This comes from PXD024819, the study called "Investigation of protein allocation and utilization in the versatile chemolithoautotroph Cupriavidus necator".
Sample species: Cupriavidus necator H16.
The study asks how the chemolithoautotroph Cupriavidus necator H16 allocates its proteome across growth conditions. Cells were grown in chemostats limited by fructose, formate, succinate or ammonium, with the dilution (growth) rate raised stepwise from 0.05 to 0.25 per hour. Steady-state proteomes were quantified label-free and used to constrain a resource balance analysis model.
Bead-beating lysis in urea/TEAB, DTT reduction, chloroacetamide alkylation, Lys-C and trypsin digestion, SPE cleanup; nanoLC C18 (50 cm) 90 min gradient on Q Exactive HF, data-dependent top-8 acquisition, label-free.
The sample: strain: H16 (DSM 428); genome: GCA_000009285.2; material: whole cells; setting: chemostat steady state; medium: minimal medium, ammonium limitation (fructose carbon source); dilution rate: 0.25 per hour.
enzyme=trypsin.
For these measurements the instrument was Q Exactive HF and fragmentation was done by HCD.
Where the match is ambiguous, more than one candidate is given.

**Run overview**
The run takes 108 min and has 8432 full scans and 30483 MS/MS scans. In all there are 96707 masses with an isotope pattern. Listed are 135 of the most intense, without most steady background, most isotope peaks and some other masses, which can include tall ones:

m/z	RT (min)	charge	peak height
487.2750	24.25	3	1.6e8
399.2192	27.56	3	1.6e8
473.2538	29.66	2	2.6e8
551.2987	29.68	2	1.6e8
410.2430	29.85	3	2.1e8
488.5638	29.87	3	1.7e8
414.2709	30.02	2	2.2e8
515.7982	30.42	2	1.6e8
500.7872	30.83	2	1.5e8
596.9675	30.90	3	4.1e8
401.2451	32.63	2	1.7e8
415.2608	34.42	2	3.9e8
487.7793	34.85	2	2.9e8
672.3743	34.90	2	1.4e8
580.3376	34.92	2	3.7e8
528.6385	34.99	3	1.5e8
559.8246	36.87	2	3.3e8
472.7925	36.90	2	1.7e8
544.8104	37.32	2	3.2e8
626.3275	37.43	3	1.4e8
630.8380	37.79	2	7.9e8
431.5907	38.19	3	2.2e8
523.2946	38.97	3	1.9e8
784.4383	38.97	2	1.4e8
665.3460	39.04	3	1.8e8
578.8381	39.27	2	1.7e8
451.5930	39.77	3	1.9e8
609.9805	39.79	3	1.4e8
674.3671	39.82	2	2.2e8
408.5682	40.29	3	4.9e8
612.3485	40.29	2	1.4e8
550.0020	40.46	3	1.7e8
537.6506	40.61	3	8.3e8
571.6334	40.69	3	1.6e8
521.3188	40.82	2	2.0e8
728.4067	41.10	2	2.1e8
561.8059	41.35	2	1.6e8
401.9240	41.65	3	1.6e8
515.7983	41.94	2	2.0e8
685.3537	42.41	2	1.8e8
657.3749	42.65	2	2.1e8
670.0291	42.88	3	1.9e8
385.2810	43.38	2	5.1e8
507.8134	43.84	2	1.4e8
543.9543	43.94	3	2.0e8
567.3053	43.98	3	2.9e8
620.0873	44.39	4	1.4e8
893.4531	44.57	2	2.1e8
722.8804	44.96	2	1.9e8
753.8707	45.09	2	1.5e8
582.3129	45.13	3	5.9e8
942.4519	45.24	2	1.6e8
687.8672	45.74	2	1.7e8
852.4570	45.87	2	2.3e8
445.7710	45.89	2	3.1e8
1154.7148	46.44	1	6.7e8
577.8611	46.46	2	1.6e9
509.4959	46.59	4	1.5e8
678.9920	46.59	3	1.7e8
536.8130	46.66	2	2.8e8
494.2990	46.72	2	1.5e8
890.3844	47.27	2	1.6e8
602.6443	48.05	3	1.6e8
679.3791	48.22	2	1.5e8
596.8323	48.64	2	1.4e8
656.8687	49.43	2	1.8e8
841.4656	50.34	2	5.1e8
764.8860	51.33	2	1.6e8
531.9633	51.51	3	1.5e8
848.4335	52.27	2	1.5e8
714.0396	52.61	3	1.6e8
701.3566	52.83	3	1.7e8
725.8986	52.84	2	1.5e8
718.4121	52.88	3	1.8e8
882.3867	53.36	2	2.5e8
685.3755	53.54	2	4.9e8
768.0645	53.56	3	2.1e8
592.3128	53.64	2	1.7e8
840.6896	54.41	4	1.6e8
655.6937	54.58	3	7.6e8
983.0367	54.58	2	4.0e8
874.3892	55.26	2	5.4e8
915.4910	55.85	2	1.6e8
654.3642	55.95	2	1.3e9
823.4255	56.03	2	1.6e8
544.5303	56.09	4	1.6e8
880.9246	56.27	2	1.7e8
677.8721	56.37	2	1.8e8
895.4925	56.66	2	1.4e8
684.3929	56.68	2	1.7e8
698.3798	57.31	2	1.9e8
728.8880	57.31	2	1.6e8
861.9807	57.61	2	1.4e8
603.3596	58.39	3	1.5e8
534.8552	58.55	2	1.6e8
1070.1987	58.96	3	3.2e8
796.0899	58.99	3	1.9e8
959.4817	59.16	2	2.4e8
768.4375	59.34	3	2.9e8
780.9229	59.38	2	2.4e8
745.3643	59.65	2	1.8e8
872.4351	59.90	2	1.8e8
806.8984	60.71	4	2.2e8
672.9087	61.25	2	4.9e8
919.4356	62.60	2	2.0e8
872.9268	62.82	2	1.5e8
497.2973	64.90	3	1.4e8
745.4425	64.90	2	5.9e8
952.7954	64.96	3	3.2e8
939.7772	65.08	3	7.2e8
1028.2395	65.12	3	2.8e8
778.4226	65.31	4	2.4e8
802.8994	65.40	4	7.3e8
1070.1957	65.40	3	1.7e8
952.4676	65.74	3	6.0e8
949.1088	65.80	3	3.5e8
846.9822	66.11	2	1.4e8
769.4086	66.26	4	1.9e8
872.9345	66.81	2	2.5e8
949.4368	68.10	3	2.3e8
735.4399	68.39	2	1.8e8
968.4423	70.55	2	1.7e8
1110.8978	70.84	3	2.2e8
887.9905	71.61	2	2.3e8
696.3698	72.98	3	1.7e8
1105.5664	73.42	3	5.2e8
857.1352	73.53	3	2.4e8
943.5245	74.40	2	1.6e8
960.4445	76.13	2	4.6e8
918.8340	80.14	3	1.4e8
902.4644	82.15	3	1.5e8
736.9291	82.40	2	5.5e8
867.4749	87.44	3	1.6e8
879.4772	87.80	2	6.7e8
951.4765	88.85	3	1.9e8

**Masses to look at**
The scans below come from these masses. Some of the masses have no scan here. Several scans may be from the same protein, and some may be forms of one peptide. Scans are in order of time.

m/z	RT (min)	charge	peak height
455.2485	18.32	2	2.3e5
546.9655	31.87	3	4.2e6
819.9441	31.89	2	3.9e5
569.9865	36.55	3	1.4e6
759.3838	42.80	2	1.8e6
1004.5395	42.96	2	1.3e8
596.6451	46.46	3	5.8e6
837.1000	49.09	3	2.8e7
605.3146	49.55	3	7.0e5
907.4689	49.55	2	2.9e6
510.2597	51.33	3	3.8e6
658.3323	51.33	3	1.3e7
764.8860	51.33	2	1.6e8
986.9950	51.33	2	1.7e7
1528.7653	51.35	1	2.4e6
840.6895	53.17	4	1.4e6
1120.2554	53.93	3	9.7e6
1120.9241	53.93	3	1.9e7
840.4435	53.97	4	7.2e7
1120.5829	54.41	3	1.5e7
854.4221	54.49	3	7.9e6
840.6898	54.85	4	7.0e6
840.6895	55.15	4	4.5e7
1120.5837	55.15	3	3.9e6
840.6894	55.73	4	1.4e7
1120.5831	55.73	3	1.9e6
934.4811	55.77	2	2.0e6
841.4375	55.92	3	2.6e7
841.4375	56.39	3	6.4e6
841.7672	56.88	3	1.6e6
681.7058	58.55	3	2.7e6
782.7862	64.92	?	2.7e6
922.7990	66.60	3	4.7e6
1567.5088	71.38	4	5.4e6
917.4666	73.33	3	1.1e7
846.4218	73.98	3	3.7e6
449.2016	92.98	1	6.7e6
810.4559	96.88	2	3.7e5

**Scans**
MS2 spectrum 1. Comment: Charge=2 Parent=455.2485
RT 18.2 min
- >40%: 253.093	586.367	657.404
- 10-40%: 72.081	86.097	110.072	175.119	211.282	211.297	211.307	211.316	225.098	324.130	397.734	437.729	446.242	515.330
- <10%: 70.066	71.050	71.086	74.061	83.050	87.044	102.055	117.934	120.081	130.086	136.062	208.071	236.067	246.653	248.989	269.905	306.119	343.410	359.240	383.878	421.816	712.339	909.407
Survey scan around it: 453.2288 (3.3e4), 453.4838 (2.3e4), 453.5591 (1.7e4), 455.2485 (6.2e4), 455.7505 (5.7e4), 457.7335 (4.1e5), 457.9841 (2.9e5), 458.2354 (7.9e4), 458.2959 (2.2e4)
ID: DHAAGVALR - 99%
From: Alkyl hydroperoxide reductase C (H16_A1460, Q0KBM6)
Assignments:
mz,ion
175.119,y1
359.240,y3
515.330,y5
586.367,y6
657.404,y7
397.734,y8^2+
253.093,b2
324.130,b3
306.119,b3-H2O
225.098,a2
446.242,precursor-H2O^2+
72.081,imm. V
86.097,imm. L/I
110.072,imm. H

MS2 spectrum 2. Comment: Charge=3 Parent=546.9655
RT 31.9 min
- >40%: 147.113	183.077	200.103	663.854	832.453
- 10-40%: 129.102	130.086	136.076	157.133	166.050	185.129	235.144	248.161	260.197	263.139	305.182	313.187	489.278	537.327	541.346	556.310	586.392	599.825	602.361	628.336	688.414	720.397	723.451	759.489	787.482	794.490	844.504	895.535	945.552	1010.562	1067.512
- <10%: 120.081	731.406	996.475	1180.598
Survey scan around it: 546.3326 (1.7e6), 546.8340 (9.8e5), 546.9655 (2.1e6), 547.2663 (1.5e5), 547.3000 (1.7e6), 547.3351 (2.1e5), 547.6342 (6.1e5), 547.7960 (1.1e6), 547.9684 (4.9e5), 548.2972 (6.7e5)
ID: AQLAGSTDTAHAAALLK - 99%
From: Small-conductance mechanosensitive channel (mscS3, Q0K1V1)
Assignments:
mz,ion
147.113,y1
260.197,y2
586.392,y6
723.451,y7
794.490,y8
895.535,y9
1010.562,y10
556.310,y11^2+
599.825,y12^2+
628.336,y13^2+
663.854,y14^2+
720.397,y15^2+
200.103,b2
313.187,b3
129.102,y1-H2O
130.086,y1-NH3
183.077,b2-NH3
157.133,int LA-CO
185.129,int LA

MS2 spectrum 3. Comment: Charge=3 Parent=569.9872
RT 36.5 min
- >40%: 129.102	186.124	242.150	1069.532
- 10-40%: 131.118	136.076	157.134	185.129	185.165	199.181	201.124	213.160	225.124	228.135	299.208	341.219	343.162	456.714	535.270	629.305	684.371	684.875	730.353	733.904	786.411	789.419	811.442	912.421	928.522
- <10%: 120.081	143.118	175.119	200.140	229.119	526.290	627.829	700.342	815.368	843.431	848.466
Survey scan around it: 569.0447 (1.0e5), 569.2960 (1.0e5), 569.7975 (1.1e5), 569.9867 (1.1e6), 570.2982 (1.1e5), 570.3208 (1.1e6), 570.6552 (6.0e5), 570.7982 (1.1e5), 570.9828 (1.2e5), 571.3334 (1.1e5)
ID: IQVLGKPEITYYQR - 99%
From: HPr kinase/phosphorylase (hprK, Q0KEN8)
Assignments:
mz,ion
175.119,y1
629.305,y4
730.353,y5
843.431,y6
1069.532,y8
535.270,y8^2+
627.829,y10^2+
684.371,y11^2+
733.904,y12^2+
242.150,b2
341.219,b3
789.419,y13-NH3^2+
225.124,b2-NH3
185.165,int VL-CO
186.124,int GK
200.140,int QV-CO
213.160,int VL
228.135,int QV
299.208,int LGK
136.076,imm. Y
684.875,y11^2+ isotope

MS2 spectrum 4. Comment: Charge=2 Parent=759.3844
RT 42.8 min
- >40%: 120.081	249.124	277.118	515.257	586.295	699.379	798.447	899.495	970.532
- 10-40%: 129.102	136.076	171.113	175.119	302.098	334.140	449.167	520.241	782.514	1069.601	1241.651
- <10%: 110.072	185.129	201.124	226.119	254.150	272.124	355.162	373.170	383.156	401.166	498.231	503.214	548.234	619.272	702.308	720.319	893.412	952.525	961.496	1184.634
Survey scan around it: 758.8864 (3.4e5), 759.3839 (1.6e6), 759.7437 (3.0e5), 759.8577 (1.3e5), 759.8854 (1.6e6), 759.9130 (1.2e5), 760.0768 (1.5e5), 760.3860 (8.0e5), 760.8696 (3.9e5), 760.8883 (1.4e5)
ID: FEGDVATVLAPGGER - 99%
From: Transcription elongation factor GreA (greA1, Q0K8Y1)
Assignments:
mz,ion
175.119,y1
515.257,y5
586.295,y6
699.379,y7
798.447,y8
899.495,y9
970.532,y10
1069.601,y11
1184.634,y12
1241.651,y13
277.118,b2
334.140,b3
449.167,b4
548.234,b5
619.272,b6
720.319,b7
498.231,y5-NH3
952.525,y10-H2O
702.308,b7-H2O
249.124,a2
520.241,a5
171.113,int VA
185.129,int LA
201.124,int TV
226.119,int APG
272.124,int GDV
302.098,int EGD
401.166,int EGDV
120.081,imm. F

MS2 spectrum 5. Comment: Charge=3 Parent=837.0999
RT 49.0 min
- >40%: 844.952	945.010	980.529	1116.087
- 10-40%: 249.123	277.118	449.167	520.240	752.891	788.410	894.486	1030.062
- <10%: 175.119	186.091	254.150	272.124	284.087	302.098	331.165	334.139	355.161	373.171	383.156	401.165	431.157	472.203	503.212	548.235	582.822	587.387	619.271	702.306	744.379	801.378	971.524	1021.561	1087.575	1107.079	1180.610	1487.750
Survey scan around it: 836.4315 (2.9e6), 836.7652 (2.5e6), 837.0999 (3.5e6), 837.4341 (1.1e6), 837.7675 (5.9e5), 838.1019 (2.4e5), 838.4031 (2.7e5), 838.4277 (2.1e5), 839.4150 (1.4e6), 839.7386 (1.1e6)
ID: FEGDVATVLAPGGEREYEVITVR isolated at M+2 - 99%
From: Transcription elongation factor GreA (greA1, Q0K8Y1)
Assignments:
mz,ion
175.119,y1
587.387,y5
582.822,y9^2+
752.891,y13^2+
788.410,y14^2+
844.952,y15^2+
894.486,y16^2+
945.010,y17^2+
980.529,y18^2+
1030.062,y19^2+
1087.575,y20^2+
1116.087,y21^2+
1180.610,y22^2+
277.118,b2
334.139,b3
449.167,b4
548.235,b5
619.271,b6
1487.750,y13-NH3
744.379,y13-NH3^2+
971.524,y18-H2O^2+
1107.079,y21-H2O^2+
431.157,b4-H2O
702.306,b7-H2O
801.378,b8-H2O
249.123,a2
520.240,a5
272.124,int GDV
284.087,int EGD-H2O
302.098,int EGD
401.165,int EGDV

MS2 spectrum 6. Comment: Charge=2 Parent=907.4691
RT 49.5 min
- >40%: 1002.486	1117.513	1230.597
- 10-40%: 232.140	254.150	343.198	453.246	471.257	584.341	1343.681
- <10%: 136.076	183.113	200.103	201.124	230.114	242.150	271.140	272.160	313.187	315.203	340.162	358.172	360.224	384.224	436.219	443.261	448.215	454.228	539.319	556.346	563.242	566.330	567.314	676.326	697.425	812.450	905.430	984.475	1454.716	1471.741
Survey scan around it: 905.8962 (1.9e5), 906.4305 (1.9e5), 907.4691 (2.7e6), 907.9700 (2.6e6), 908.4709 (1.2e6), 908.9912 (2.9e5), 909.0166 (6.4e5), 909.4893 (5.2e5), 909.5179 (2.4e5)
ID: LSAAQIIDPTQLDTDGR - 99%
From: Transcription elongation factor GreA (greA1, Q0K8Y1)
Assignments:
mz,ion
232.140,y2
448.215,y4
563.242,y5
676.326,y6
905.430,y8
1002.486,y9
1117.513,y10
1230.597,y11
1343.681,y12
1471.741,y13
201.124,b2
272.160,b3
343.198,b4
471.257,b5
584.341,b6
697.425,b7
812.450,b8
984.475,y9-H2O
1454.716,y13-NH3
183.113,b2-H2O
254.150,b3-H2O
453.246,b5-H2O
454.228,b5-NH3
566.330,b6-H2O
567.314,b6-NH3
315.203,a4
443.261,a5
556.346,a6
200.103,int AQ
230.114,int TQ
242.150,int QI
271.140,int AAQ
313.187,int AQI
358.172,int SAAQ
384.224,int AAQI

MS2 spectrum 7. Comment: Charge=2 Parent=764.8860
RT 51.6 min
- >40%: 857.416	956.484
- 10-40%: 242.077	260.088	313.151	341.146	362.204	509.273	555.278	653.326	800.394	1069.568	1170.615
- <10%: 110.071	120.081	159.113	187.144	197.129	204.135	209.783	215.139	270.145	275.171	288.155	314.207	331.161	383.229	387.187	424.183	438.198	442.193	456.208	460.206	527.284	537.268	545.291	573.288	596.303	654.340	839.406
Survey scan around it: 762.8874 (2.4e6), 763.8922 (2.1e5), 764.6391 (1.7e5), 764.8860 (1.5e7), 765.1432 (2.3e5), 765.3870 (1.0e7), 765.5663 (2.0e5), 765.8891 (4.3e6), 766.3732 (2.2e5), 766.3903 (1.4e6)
ID: GDSVTLVGFGSFSAGK - 99%
From: DNA-binding protein HU family (hupB3, Q0K1U9)
Assignments:
mz,ion
204.135,y2
275.171,y3
362.204,y4
509.273,y5
596.303,y6
653.326,y7
800.394,y8
857.416,y9
956.484,y10
1069.568,y11
1170.615,y12
260.088,b3
460.206,b5
573.288,b6
839.406,y9-H2O
242.077,b3-H2O
341.146,b4-H2O
442.193,b5-H2O
555.278,b6-H2O
654.340,b7-H2O
545.291,a6
187.144,int TL-CO
197.129,int TL-H2O
215.139,int TL
270.145,int SVT-H2O
288.155,int SVT
314.207,int VTL
120.081,imm. F

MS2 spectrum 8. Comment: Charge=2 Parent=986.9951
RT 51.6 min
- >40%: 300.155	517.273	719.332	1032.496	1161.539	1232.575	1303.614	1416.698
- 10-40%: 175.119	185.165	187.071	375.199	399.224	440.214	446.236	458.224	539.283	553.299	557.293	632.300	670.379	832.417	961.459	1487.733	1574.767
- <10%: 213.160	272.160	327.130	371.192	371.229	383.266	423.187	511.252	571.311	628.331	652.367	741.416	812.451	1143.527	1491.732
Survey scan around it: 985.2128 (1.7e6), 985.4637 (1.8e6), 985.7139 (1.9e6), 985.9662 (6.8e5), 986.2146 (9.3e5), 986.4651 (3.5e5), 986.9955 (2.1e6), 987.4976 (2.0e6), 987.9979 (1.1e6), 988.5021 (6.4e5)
ID: GELVSAIAAEAELSN[+0.9840]AAAER - 99%
From: DNA-binding protein HU family (hupB3, Q0K1U9)
Assignments:
mz,ion
175.119,y1
375.199,y3
446.236,y4
517.273,y5
632.300,y6
719.332,y7
832.417,y8
961.459,y9
1032.496,y10
1161.539,y11
1232.575,y12
1303.614,y13
1416.698,y14
1487.733,y15
1574.767,y16
187.071,b2
300.155,b3
399.224,b4
557.293,b6
670.379,b7
741.416,b8
812.451,b9
1143.527,y11-H2O
539.283,b6-H2O
652.367,b7-H2O
272.160,a3
371.229,a4
185.165,int LV-CO
213.160,int LV

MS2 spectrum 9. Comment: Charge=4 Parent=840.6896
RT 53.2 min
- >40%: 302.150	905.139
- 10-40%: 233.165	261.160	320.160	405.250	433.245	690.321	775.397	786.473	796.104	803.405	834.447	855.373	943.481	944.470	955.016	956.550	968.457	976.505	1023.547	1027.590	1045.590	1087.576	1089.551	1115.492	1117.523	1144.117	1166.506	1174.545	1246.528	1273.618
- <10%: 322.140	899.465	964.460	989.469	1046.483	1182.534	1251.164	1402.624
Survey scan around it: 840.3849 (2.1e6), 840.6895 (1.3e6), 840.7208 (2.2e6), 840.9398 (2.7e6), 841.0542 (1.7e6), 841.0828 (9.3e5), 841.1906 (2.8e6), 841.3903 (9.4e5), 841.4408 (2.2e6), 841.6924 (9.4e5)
ID: ATFIVDPDN[+0.9840]VIQHVSVNNLNVGRNPEEVLR - 85%
From: Alkyl hydroperoxide reductase C (H16_A1460, Q0KBM6)
Assignments:
mz,ion
955.016,y17^2+
1023.547,y18^2+
1087.576,y19^2+
1144.117,y20^2+
796.104,y21^3+
1251.164,y22^2+
834.447,y22^3+
905.139,y24^3+
943.481,y25^3+
976.505,y26^3+
320.160,b3
433.245,b4
302.150,b3-H2O
405.250,a4
233.165,int FI-CO
261.160,int FI

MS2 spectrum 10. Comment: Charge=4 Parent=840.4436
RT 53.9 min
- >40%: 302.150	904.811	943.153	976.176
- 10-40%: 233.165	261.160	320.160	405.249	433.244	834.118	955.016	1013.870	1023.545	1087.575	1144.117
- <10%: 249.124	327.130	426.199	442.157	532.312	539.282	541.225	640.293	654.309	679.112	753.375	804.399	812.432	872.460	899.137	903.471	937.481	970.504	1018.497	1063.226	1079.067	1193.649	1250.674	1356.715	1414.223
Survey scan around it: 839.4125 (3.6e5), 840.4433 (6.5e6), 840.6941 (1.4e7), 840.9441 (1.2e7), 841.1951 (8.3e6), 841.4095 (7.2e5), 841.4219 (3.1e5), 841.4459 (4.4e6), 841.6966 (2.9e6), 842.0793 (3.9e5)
Against scan 9, this peptide measures about 0.98 Da lighter. Shared peaks include that scan's b3, b4, y17^2+, y18^2+, y19^2+ and y20^2+. Shifted by that mass, divided by the ion's charge: that scan's y22^2+ to 1250.674, y22^3+ to 834.118, y24^3+ to 904.811, y25^3+ to 943.153, y26^3+ to 976.176.
ID: ATFIVDPDNVIQHVSVNNLNVGRNPEEVLR - 90%
From: Alkyl hydroperoxide reductase C (H16_A1460, Q0KBM6)
Assignments:
mz,ion
812.432,y14^2+
955.016,y17^2+
1023.545,y18^2+
1087.575,y19^2+
1144.117,y20^2+
1193.649,y21^2+
1250.674,y22^2+
834.118,y22^3+
872.460,y23^3+
1356.715,y24^2+
904.811,y24^3+
1414.223,y25^2+
943.153,y25^3+
976.176,y26^3+
1013.870,y27^3+
320.160,b3
433.244,b4
532.312,b5
1079.067,y19-NH3^2+
302.150,b3-H2O
405.249,a4
233.165,int FI-CO
249.124,int TF
261.160,int FI
327.130,int PDN
426.199,int PDNV
442.157,int DPDN
539.282,int PDNVI

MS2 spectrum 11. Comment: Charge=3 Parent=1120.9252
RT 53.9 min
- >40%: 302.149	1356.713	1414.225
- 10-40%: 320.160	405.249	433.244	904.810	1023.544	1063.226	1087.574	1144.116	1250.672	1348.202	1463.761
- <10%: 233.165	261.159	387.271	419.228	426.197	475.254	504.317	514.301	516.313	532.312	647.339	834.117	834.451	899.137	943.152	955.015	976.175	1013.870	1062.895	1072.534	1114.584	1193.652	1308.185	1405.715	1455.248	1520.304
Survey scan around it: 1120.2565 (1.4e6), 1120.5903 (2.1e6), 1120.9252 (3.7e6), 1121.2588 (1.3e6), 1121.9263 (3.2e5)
ID: ATFIVDPDNVIQHVSVNNLNVGRNPEEVLR isolated at M+2 - 90%
From: Alkyl hydroperoxide reductase C (H16_A1460, Q0KBM6)
Assignments:
mz,ion
387.271,y3
516.313,y4
955.015,y17^2+
1023.544,y18^2+
1087.574,y19^2+
1144.116,y20^2+
1193.652,y21^2+
1250.672,y22^2+
1308.185,y23^2+
1356.713,y24^2+
1414.225,y25^2+
1463.761,y26^2+
1520.304,y27^2+
1013.870,y27^3+
1062.895,y28^3+
320.160,b3
433.244,b4
532.312,b5
647.339,b6
1072.534,b10
1348.202,y24-NH3^2+
1405.715,y25-NH3^2+
1455.248,y26-NH3^2+
302.149,b3-H2O
514.301,b5-H2O
405.249,a4
504.317,a5
1114.584,precursor-NH3^3+
233.165,int FI-CO
261.159,int FI
426.197,int PDNV
475.254,int FIVD
1063.226,y28^3+ isotope

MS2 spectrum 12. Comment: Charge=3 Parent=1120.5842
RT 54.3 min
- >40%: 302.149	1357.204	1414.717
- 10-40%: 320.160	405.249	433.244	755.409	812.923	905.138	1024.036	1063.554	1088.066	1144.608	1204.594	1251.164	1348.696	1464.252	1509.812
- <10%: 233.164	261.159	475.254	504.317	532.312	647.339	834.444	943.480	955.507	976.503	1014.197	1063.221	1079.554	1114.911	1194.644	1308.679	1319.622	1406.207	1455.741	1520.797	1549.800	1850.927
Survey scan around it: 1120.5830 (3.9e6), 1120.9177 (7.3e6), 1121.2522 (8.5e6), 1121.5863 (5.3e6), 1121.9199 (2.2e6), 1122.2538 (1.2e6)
Same neutral mass as scan 9, at another charge. A modification may sit on another residue here, which would move the fragments between the two sites. The peaks in common include that scan's b3, b4 and y22^2+.
ID: ATFIVDPDNVIQHVSVN[+0.9840]NLNVGRNPEEVLR - 90%
From: Alkyl hydroperoxide reductase C (H16_A1460, Q0KBM6)
Assignments:
mz,ion
1509.812,y13
755.409,y13^2+
812.923,y14^2+
955.507,y17^2+
1024.036,y18^2+
1088.066,y19^2+
1144.608,y20^2+
1251.164,y22^2+
1308.679,y23^2+
1357.204,y24^2+
1414.717,y25^2+
1464.252,y26^2+
1520.797,y27^2+
1014.197,y27^3+
1063.221,y28^3+
320.160,b3
433.244,b4
532.312,b5
647.339,b6
1549.800,b14
1850.927,b17
1079.554,y19-NH3^2+
1348.696,y24-NH3^2+
1406.207,y25-NH3^2+
1455.741,y26-NH3^2+
302.149,b3-H2O
405.249,a4
504.317,a5
1114.911,precursor-NH3^3+
233.164,int FI-CO
261.159,int FI
475.254,int FIVD
1063.554,y28^3+ isotope

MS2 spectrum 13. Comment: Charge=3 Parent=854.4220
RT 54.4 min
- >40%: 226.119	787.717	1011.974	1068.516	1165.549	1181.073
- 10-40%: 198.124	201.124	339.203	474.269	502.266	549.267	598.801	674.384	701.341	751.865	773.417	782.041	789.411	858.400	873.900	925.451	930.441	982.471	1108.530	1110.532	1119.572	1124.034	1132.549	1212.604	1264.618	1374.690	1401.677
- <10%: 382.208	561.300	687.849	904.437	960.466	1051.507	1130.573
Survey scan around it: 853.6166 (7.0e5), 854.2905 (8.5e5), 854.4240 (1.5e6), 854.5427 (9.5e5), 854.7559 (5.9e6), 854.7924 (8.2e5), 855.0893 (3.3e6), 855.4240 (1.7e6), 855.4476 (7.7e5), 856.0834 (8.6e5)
ID: TVPQIYIDETHVGGFDDLSALDR - 99%
From: Glutaredoxin (grxC, Q0KET6)
Assignments:
mz,ion
474.269,y4
561.300,y5
674.384,y6
789.411,y7
904.437,y8
1051.507,y9
1108.530,y10
1165.549,y11
1264.618,y12
1401.677,y13
701.341,y13^2+
751.865,y14^2+
873.900,y16^2+
930.441,y17^2+
1011.974,y18^2+
1068.516,y19^2+
1132.549,y20^2+
1181.073,y21^2+
787.717,y21^3+
201.124,b2
1124.034,y20-NH3^2+
198.124,int PQ-CO
226.119,int PQ
339.203,int PQI
502.266,int PQIY

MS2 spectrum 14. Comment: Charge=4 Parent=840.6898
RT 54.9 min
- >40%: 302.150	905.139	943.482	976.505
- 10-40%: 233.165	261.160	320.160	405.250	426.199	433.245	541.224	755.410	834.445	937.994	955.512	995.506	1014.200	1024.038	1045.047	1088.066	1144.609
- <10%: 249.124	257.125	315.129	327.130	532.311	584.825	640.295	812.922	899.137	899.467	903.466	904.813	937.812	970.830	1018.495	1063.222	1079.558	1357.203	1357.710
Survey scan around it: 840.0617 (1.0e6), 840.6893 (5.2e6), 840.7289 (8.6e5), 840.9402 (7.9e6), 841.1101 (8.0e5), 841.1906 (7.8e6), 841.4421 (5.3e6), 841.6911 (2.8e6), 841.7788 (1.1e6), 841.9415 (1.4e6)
Same neutral mass as scan 12, at another charge. Shared peaks include that scan's y14^2+, y17^2+, y18^2+, y19^2+, y20^2+, y24^2+, y27^3+ and y28^3+.
ID: ATFIVDPDNVIQHVSVN[+0.9840]NLNVGRNPEEVLR - 80%
From: Alkyl hydroperoxide reductase C (H16_A1460, Q0KBM6), if the peptide is right
Assignments:
mz,ion
584.825,y10^2+
755.410,y13^2+
812.922,y14^2+
955.512,y17^2+
1024.038,y18^2+
1088.066,y19^2+
1144.609,y20^2+
834.445,y22^3+
1357.203,y24^2+
905.139,y24^3+
943.482,y25^3+
976.505,y26^3+
1014.200,y27^3+
1063.222,y28^3+
320.160,b3
433.245,b4
532.311,b5
1079.558,y19-NH3^2+
302.150,b3-H2O
405.250,a4
233.165,int FI-CO
249.124,int TF
261.160,int FI
327.130,int PDN
426.199,int PDNV
1357.710,y24^2+ isotope

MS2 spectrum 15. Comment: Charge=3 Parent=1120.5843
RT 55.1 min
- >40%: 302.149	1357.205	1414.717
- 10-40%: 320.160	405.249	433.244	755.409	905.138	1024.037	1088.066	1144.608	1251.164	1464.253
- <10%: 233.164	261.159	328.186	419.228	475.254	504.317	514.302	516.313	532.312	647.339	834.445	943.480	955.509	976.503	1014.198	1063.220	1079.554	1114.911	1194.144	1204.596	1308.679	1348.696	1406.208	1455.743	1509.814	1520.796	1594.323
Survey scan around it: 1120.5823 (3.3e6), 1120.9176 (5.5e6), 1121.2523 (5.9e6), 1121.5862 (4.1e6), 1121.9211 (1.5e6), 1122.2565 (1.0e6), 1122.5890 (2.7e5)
The same precursor as scan 12. The peaks in common include that scan's y22^2+, y23^2+, y24^2+, y25^2+, y26^2+, y27^2+, y27^3+ and y28^3+.
ID: ATFIVDPDNVIQHVSVN[+0.9840]NLNVGRNPEEVLR - 85%
From: Alkyl hydroperoxide reductase C (H16_A1460, Q0KBM6)
Assignments:
mz,ion
516.313,y4
1509.814,y13
755.409,y13^2+
955.509,y17^2+
1024.037,y18^2+
1088.066,y19^2+
1144.608,y20^2+
1194.144,y21^2+
1251.164,y22^2+
1308.679,y23^2+
1357.205,y24^2+
1414.717,y25^2+
1464.253,y26^2+
1520.796,y27^2+
1014.198,y27^3+
1594.323,y28^2+
1063.220,y28^3+
320.160,b3
433.244,b4
532.312,b5
647.339,b6
1079.554,y19-NH3^2+
1348.696,y24-NH3^2+
1406.208,y25-NH3^2+
1455.743,y26-NH3^2+
302.149,b3-H2O
514.302,b5-H2O
405.249,a4
504.317,a5
1114.911,precursor-NH3^3+
233.164,int FI-CO
261.159,int FI
328.186,int IVD
475.254,int FIVD

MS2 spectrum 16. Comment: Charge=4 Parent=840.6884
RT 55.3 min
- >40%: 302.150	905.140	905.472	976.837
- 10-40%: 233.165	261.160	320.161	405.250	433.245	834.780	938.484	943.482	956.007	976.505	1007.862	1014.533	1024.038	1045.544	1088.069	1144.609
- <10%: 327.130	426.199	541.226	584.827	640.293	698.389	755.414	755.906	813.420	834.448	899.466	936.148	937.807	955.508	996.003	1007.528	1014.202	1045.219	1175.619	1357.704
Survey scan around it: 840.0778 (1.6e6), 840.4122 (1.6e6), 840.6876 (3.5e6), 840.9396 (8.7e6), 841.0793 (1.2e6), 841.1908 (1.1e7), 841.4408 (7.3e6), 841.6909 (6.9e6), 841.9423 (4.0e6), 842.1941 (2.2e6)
ID: ATFIVDPDNVIQHVSVN[+0.9840]NLNVGRNPEEVLR - 40%; else ATFIVDPDNVIQHVSVNN[+0.9840]LNVGRNPEEVLR - 40%
From: Alkyl hydroperoxide reductase C (H16_A1460, Q0KBM6), if the peptide is right
Assignments (top candidate):
mz,ion
584.827,y10^2+
698.389,y12^2+
755.414,y13^2+
955.508,y17^2+
1024.038,y18^2+
1088.069,y19^2+
1144.609,y20^2+
834.448,y22^3+
905.140,y24^3+
943.482,y25^3+
976.505,y26^3+
1014.202,y27^3+
320.161,b3
433.245,b4
302.150,b3-H2O
405.250,a4
233.165,int FI-CO
261.160,int FI
327.130,int PDN
426.199,int PDNV
834.780,y22^3+ isotope
905.472,y24^3+ isotope
956.007,y17^2+ isotope
976.837,y26^3+ isotope
1014.533,y27^3+ isotope

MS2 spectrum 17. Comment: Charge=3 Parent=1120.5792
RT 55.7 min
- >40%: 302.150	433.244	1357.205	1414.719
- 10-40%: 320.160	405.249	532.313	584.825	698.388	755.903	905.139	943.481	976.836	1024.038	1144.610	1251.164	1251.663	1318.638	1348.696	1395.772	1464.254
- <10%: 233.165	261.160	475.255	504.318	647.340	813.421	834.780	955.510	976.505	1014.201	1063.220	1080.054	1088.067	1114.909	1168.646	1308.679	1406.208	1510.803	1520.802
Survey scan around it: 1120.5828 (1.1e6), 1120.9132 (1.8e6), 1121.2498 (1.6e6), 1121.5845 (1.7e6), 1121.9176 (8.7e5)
The same neutral mass as scan 9, in a different charge state, but 3 min later. A modification may sit on another residue here, which would move the fragments between the two sites. Shared peaks include scan 9's b3, b4 and y22^2+.
ID: ATFIVDPDNVIQHVSVNN[+0.9840]LNVGRNPEEVLR - 85%
From: Alkyl hydroperoxide reductase C (H16_A1460, Q0KBM6)
Assignments:
mz,ion
1168.646,y10
584.825,y10^2+
1395.772,y12
698.388,y12^2+
1510.803,y13
755.903,y13^2+
955.510,y17^2+
1024.038,y18^2+
1088.067,y19^2+
1144.610,y20^2+
1251.164,y22^2+
1308.679,y23^2+
1357.205,y24^2+
1414.719,y25^2+
1464.254,y26^2+
1520.802,y27^2+
1014.201,y27^3+
1063.220,y28^3+
320.160,b3
433.244,b4
532.313,b5
647.340,b6
1348.696,y24-NH3^2+
1406.208,y25-NH3^2+
302.150,b3-H2O
405.249,a4
504.318,a5
1114.909,precursor-NH3^3+
233.165,int FI-CO
261.160,int FI
475.255,int FIVD
1251.663,y22^2+ isotope

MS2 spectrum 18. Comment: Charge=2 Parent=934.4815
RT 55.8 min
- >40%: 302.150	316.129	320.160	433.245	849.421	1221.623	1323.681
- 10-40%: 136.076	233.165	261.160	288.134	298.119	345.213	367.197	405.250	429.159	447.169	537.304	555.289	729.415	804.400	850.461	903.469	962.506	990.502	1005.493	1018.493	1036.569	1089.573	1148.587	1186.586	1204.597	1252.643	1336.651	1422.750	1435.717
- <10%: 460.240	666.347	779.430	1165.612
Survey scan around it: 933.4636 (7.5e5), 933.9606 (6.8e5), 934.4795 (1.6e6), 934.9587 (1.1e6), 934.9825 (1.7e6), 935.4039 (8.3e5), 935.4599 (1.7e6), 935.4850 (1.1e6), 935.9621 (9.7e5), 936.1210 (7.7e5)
ID: ATFIVDPDNVIQHVSVN - 90%
From: Alkyl hydroperoxide reductase C (H16_A1460, Q0KBM6)
Assignments:
mz,ion
555.289,y5
1221.623,y11
1336.651,y12
1435.717,y13
320.160,b3
433.245,b4
1204.597,y11-NH3
302.150,b3-H2O
405.250,a4

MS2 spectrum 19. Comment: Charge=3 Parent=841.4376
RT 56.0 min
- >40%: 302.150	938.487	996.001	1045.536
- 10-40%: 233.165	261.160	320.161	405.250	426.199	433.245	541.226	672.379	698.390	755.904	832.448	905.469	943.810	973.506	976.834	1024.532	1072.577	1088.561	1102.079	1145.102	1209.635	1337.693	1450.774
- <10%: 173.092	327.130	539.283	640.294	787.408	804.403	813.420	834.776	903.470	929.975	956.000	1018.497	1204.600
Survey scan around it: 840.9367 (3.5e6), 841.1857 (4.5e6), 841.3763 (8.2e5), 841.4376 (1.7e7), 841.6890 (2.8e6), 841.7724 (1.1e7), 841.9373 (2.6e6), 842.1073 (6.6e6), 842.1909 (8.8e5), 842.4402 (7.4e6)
Compared with scan 17, this peptide measures about 837.42 Da lighter. Shared peaks include scan 17's b3 and b4. Moved by the same mass, divided by the ion's charge: that scan's y22^2+ to 832.448 (y15^2+ here), y24^2+ to 938.487 (y17^2+ here), y25^2+ to 996.001 (y18^2+ here), y26^2+ to 1045.536 (y19^2+ here), y27^2+ to 1102.079 (y20^2+ here).
ID: ATFIVDPDNVIQHVSVN[+0.9840]NLNVGR - 95%
From: Alkyl hydroperoxide reductase C (H16_A1460, Q0KBM6)
Assignments:
mz,ion
672.379,y6
787.408,y7
973.506,y9
1072.577,y10
1209.635,y11
1337.693,y12
1450.774,y13
832.448,y15^2+
938.487,y17^2+
996.001,y18^2+
1045.536,y19^2+
1102.079,y20^2+
173.092,b2
320.161,b3
433.245,b4
929.975,y17-NH3^2+
302.150,b3-H2O
405.250,a4
233.165,int FI-CO
261.160,int FI
327.130,int PDN
426.199,int PDNV
539.283,int PDNVI

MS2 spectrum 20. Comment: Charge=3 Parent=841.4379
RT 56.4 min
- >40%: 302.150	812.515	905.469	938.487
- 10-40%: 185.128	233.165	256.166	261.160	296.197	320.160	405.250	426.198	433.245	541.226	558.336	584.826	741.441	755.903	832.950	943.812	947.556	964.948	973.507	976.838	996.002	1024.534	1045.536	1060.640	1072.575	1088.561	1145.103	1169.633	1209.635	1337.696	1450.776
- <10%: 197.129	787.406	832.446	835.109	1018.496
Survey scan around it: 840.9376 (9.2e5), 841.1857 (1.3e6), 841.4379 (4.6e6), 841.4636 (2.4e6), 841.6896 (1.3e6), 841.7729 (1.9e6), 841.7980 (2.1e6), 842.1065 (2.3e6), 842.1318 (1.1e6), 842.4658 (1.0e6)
Same precursor as scan 19 and at about the same time. A modification may sit on another residue here, which would move the fragments between the two sites. Shared peaks include that scan's y10, y11, y12, y13, y15^2+, y17^2+, y18^2+ and y19^2+.
ID: ATFIVDPDNVIQHVSVNN[+0.9840]LNVGR - 75%; else ATFIVDPDNVIQHVSVN[+0.9840]NLNVGR - 20%
From: Alkyl hydroperoxide reductase C (H16_A1460, Q0KBM6)
Assignments (top candidate):
mz,ion
558.336,y5
787.406,y7
973.507,y9
1072.575,y10
1209.635,y11
1337.696,y12
1450.776,y13
832.446,y15^2+
938.487,y17^2+
996.002,y18^2+
1045.536,y19^2+
320.160,b3
433.245,b4
302.150,b3-H2O
405.250,a4
233.165,int FI-CO
261.160,int FI
426.198,int PDNV
832.950,y15^2+ isotope

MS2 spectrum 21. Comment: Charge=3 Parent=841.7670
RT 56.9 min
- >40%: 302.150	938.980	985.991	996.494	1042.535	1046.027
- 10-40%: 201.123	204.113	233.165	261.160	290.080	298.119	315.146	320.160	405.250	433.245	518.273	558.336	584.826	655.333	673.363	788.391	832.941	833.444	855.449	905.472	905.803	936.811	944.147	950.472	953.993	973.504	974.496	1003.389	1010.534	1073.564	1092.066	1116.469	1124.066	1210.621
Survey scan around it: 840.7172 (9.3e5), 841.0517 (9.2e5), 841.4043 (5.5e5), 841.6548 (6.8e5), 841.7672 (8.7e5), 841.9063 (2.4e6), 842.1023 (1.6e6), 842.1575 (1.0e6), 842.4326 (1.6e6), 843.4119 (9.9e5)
Against scan 19, the neutral mass is about 0.99 Da heavier. Shared peaks include scan 19's b3 and b4. Moved by the same mass: that scan's y6 to 673.363, y7 to 788.391, y9 to 974.496, y10 to 1073.564, y11 to 1210.621.
ID: ATFIVDPDNVIQHVSVN[+0.9840]N[+0.9840]LNVGR - 95%
From: Alkyl hydroperoxide reductase C (H16_A1460, Q0KBM6)
Assignments:
mz,ion
558.336,y5
673.363,y6
788.391,y7
974.496,y9
1073.564,y10
1210.621,y11
832.941,y15^2+
938.980,y17^2+
996.494,y18^2+
1046.027,y19^2+
320.160,b3
433.245,b4
302.150,b3-H2O
405.250,a4
233.165,int FI-CO
261.160,int FI
833.444,y15^2+ isotope

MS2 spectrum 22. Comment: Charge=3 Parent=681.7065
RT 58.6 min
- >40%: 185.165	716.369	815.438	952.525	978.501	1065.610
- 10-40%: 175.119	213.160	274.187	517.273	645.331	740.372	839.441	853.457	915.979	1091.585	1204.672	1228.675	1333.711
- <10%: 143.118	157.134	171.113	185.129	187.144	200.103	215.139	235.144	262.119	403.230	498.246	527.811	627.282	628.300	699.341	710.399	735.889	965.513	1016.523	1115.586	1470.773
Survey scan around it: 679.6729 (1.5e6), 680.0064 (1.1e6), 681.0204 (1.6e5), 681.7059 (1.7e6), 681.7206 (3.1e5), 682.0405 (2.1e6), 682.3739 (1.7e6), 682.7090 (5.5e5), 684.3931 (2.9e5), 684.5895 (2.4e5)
ID: IVFNVHELLYVAQNEVR - 99%
From: 3-hydroxyacyl-CoA dehydrogenase/enoyl-CoA hydratase family protein (H16_A0461, Q0KEG0)
Assignments:
mz,ion
175.119,y1
274.187,y2
403.230,y3
517.273,y4
645.331,y5
716.369,y6
815.438,y7
978.501,y8
1091.585,y9
1204.672,y10
1333.711,y11
1470.773,y12
735.889,y12^2+
915.979,y15^2+
965.513,y16^2+
213.160,b2
710.399,b6
839.441,b7
952.525,b8
1065.610,b9
1228.675,b10
628.300,y5-NH3
699.341,y6-NH3
185.165,a2
143.118,int VA-CO
171.113,int VA
200.103,int AQ
262.119,int FN
498.246,int FNVH

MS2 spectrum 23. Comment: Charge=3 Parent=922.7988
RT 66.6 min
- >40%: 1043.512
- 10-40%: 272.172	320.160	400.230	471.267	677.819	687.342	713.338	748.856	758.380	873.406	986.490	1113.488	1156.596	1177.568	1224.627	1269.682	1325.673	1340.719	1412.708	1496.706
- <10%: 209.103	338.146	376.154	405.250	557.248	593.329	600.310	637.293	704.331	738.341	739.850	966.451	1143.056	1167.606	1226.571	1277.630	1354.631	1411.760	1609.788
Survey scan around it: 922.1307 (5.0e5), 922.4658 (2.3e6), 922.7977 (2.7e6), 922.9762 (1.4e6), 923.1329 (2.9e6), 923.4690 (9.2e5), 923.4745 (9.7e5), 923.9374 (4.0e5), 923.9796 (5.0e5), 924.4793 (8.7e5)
ID: AHEIDATLDM[+15.9949]LQAALLGLDASEAQPR isolated at M+1 - 99%
From: Hydrogenase expression/formation protein HoxL (hoxL, P31899)
Assignments:
mz,ion
272.172,y2
400.230,y3
471.267,y4
600.310,y5
687.342,y6
758.380,y7
873.406,y8
986.490,y9
1043.512,y10
1156.596,y11
1269.682,y12
1340.719,y13
1411.760,y14
209.103,b2
338.146,b3
637.293,b6
738.341,b7
966.451,b9
1113.488,b10
557.248,b10^2+
1226.571,b11
1354.631,b12
677.819,b12^2+
713.338,b13^2+
1496.706,b14
748.856,b14^2+
1609.788,b15
704.331,b13-H2O^2+
739.850,b14-H2O^2+
376.154,int LDM[+15.9949]

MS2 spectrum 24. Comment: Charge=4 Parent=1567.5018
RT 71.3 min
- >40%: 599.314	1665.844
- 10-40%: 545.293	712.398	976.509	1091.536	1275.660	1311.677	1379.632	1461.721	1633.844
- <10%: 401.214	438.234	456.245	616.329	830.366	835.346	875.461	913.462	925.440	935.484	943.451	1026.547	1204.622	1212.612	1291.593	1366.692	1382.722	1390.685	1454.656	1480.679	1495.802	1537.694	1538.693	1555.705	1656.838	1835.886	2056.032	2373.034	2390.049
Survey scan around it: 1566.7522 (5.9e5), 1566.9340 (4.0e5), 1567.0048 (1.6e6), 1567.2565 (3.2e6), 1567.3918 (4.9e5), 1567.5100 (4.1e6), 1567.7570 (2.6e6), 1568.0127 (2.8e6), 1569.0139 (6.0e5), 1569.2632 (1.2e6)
ID: no reliable match

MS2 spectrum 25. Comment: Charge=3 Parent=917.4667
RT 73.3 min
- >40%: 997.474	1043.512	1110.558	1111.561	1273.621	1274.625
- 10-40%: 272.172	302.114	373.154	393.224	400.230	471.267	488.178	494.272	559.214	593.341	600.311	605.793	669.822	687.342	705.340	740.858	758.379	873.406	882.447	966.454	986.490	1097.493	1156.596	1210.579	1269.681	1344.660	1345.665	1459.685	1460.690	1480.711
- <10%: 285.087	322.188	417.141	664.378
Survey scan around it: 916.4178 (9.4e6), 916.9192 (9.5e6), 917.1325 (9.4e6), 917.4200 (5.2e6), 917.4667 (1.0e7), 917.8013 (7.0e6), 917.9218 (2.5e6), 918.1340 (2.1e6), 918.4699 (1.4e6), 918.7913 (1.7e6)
ID: AHEIDATLDMLQAALLGLDASEAQPR isolated at M+1 - 99%
From: Hydrogenase expression/formation protein HoxL (hoxL, P31899)
Assignments:
mz,ion
272.172,y2
400.230,y3
471.267,y4
600.311,y5
687.342,y6
758.379,y7
873.406,y8
986.490,y9
1043.512,y10
1156.596,y11
1269.681,y12
966.454,b9
1097.493,b10
1210.579,b11
605.793,b11^2+
669.822,b12^2+
705.340,b13^2+
1480.711,b14
740.858,b14^2+
882.447,b17^2+

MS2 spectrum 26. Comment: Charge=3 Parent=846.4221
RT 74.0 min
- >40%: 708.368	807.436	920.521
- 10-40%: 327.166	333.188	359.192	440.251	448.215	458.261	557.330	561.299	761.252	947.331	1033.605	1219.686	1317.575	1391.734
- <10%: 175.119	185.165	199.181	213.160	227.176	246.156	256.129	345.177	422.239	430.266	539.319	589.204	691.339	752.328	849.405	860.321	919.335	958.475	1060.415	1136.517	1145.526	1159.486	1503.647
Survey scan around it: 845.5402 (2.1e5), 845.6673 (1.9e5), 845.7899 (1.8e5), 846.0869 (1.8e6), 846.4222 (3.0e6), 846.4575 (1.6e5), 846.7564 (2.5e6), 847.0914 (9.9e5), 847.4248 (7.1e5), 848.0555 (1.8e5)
ID: VSSALVGDC[+57.0215]QQGDWLLVFLDSAR isolated at M+1 - 99%
From: Hydrogenase expression/formation protein HoxL (hoxL, P31899)
Assignments:
mz,ion
175.119,y1
246.156,y2
333.188,y3
448.215,y4
561.299,y5
708.368,y6
807.436,y7
920.521,y8
1033.605,y9
1219.686,y10
1391.734,y12
345.177,b4
458.261,b5
557.330,b6
1145.526,b11
1317.575,b13
1503.647,b14
691.339,y6-NH3
256.129,b3-H2O
327.166,b4-H2O
440.251,b5-H2O
539.319,b6-H2O
430.266,a5
185.165,int LV-CO
199.181,int LL-CO
213.160,int LV
227.176,int LL
359.192,int SSAL

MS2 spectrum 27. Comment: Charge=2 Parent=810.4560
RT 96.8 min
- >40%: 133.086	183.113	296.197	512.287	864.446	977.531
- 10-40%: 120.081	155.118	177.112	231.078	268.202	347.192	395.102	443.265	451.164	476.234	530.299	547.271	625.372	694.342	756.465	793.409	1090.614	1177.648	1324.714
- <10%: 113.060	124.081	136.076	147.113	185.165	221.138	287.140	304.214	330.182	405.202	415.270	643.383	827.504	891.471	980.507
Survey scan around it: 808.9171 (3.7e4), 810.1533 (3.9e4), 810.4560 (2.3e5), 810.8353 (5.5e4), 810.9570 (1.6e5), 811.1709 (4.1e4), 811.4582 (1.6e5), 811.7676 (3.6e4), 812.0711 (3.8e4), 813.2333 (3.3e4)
ID: [+26.0157]-VGIFSILAVFAEAEK - 90%
From: 3-hydroxyacyl-CoA dehydrogenase/enoyl-CoA hydratase family protein (H16_A0461, Q0KEG0)
Assignments:
mz,ion
147.113,y1
347.192,y3
476.234,y4
547.271,y5
694.342,y6
793.409,y7
864.446,y8
977.531,y9
1090.614,y10
1177.648,y11
1324.714,y12
183.113,b2
296.197,b3
443.265,b4
530.299,b5
643.383,b6
756.465,b7
827.504,b8
512.287,b5-H2O
625.372,b6-H2O
155.118,a2
268.202,a3
415.270,a4
120.081,imm. F

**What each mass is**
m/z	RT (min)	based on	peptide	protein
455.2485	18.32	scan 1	DHAAGVALR	Alkyl hydroperoxide reductase C (Q0KBM6)
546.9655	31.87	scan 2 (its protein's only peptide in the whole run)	AQLAGSTDTAHAAALLK	mscS3 (rests on one peptide)
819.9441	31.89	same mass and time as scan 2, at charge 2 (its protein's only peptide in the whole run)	AQLAGSTDTAHAAALLK	mscS3 (rests on one peptide)
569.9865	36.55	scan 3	IQVLGKPEITYYQR	hprK
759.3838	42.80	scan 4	FEGDVATVLAPGGER	greA1
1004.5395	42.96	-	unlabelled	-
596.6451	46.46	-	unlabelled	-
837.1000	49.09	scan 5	FEGDVATVLAPGGEREYEVITVR isolated at M+2	greA1
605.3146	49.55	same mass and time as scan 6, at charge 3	LSAAQIIDPTQLDTDGR	greA1
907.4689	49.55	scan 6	LSAAQIIDPTQLDTDGR	greA1
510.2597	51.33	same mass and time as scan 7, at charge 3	GDSVTLVGFGSFSAGK	hupB3
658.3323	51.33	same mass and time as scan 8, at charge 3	GELVSAIAAEAELSN[+0.9840]AAAER	hupB3
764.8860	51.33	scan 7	GDSVTLVGFGSFSAGK	hupB3
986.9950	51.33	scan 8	GELVSAIAAEAELSN[+0.9840]AAAER	hupB3
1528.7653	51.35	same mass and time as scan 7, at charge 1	GDSVTLVGFGSFSAGK	hupB3
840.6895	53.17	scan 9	ATFIVDPDN[+0.9840]VIQHVSVNNLNVGRNPEEVLR	Alkyl hydroperoxide reductase C (Q0KBM6)
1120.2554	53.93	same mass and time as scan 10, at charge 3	ATFIVDPDNVIQHVSVNNLNVGRNPEEVLR	Alkyl hydroperoxide reductase C (Q0KBM6)
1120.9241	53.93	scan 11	ATFIVDPDNVIQHVSVNNLNVGRNPEEVLR isolated at M+2	Alkyl hydroperoxide reductase C (Q0KBM6)
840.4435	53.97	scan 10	ATFIVDPDNVIQHVSVNNLNVGRNPEEVLR	Alkyl hydroperoxide reductase C (Q0KBM6)
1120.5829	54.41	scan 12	ATFIVDPDNVIQHVSVN[+0.9840]NLNVGRNPEEVLR	Alkyl hydroperoxide reductase C (Q0KBM6)
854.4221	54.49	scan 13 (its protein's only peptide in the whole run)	TVPQIYIDETHVGGFDDLSALDR	grxC (rests on one peptide)
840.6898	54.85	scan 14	ATFIVDPDNVIQHVSVN[+0.9840]NLNVGRNPEEVLR (uncertain)	Alkyl hydroperoxide reductase C (Q0KBM6), if the peptide is right
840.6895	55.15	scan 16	ATFIVDPDNVIQHVSVN[+0.9840]NLNVGRNPEEVLR (only a guess)	Alkyl hydroperoxide reductase C (Q0KBM6), if the peptide is right
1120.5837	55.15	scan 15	ATFIVDPDNVIQHVSVN[+0.9840]NLNVGRNPEEVLR	Alkyl hydroperoxide reductase C (Q0KBM6)
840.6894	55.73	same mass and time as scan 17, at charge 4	ATFIVDPDNVIQHVSVNN[+0.9840]LNVGRNPEEVLR	Alkyl hydroperoxide reductase C (Q0KBM6)
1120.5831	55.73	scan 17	ATFIVDPDNVIQHVSVNN[+0.9840]LNVGRNPEEVLR	Alkyl hydroperoxide reductase C (Q0KBM6)
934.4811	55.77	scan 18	ATFIVDPDNVIQHVSVN	Alkyl hydroperoxide reductase C (Q0KBM6)
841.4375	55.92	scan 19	ATFIVDPDNVIQHVSVN[+0.9840]NLNVGR	Alkyl hydroperoxide reductase C (Q0KBM6)
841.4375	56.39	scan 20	ATFIVDPDNVIQHVSVNN[+0.9840]LNVGR (site uncertain)	Alkyl hydroperoxide reductase C (Q0KBM6)
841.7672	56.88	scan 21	ATFIVDPDNVIQHVSVN[+0.9840]N[+0.9840]LNVGR	Alkyl hydroperoxide reductase C (Q0KBM6)
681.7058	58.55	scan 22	IVFNVHELLYVAQNEVR	3-hydroxyacyl-CoA dehydrogenase/enoyl-CoA hydratase family protein (Q0KEG0)
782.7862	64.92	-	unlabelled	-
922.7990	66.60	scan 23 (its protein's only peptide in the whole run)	AHEIDATLDM[+15.9949]LQAALLGLDASEAQPR isolated at M+1	hoxL (rests on one peptide)
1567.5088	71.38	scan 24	unlabelled	-
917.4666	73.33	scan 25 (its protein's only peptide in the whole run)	AHEIDATLDMLQAALLGLDASEAQPR isolated at M+1	hoxL (rests on one peptide)
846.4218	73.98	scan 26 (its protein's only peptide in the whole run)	VSSALVGDC[+57.0215]QQGDWLLVFLDSAR isolated at M+1	hoxL (rests on one peptide)
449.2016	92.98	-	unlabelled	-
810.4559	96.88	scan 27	[+26.0157]-VGIFSILAVFAEAEK	3-hydroxyacyl-CoA dehydrogenase/enoyl-CoA hydratase family protein (Q0KEG0)

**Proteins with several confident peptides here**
- Scans 1, 9, 10, 11, 12, 15, 17, 18, 19, 20 and 21: 4 peptides of Alkyl hydroperoxide reductase C (H16_A1460, Q0KBM6). These scans cover residues 122-160 of its 182 residues. Scans 14 and 16 may belong here too.
- Scans 4, 5 and 6: 3 peptides of Transcription elongation factor GreA (greA1, Q0K8Y1). These scans cover residues 69-85 and 134-156 of its 158 residues.
- Scans 7 and 8: 2 peptides of DNA-binding protein HU family (hupB3, Q0K1U9). These scans cover residues 4-23 and 39-54 of its 93 residues.
- Scans 22 and 27: 2 peptides of 3-hydroxyacyl-CoA dehydrogenase/enoyl-CoA hydratase family protein (H16_A0461, Q0KEG0). These scans cover residues 199-213 and 688-704 of its 807 residues.
- Scans 23, 25 and 26: 2 peptides of Hydrogenase expression/formation protein HoxL (hoxL, P31899). These scans cover residues 28-50 and 58-83 of its 107 residues.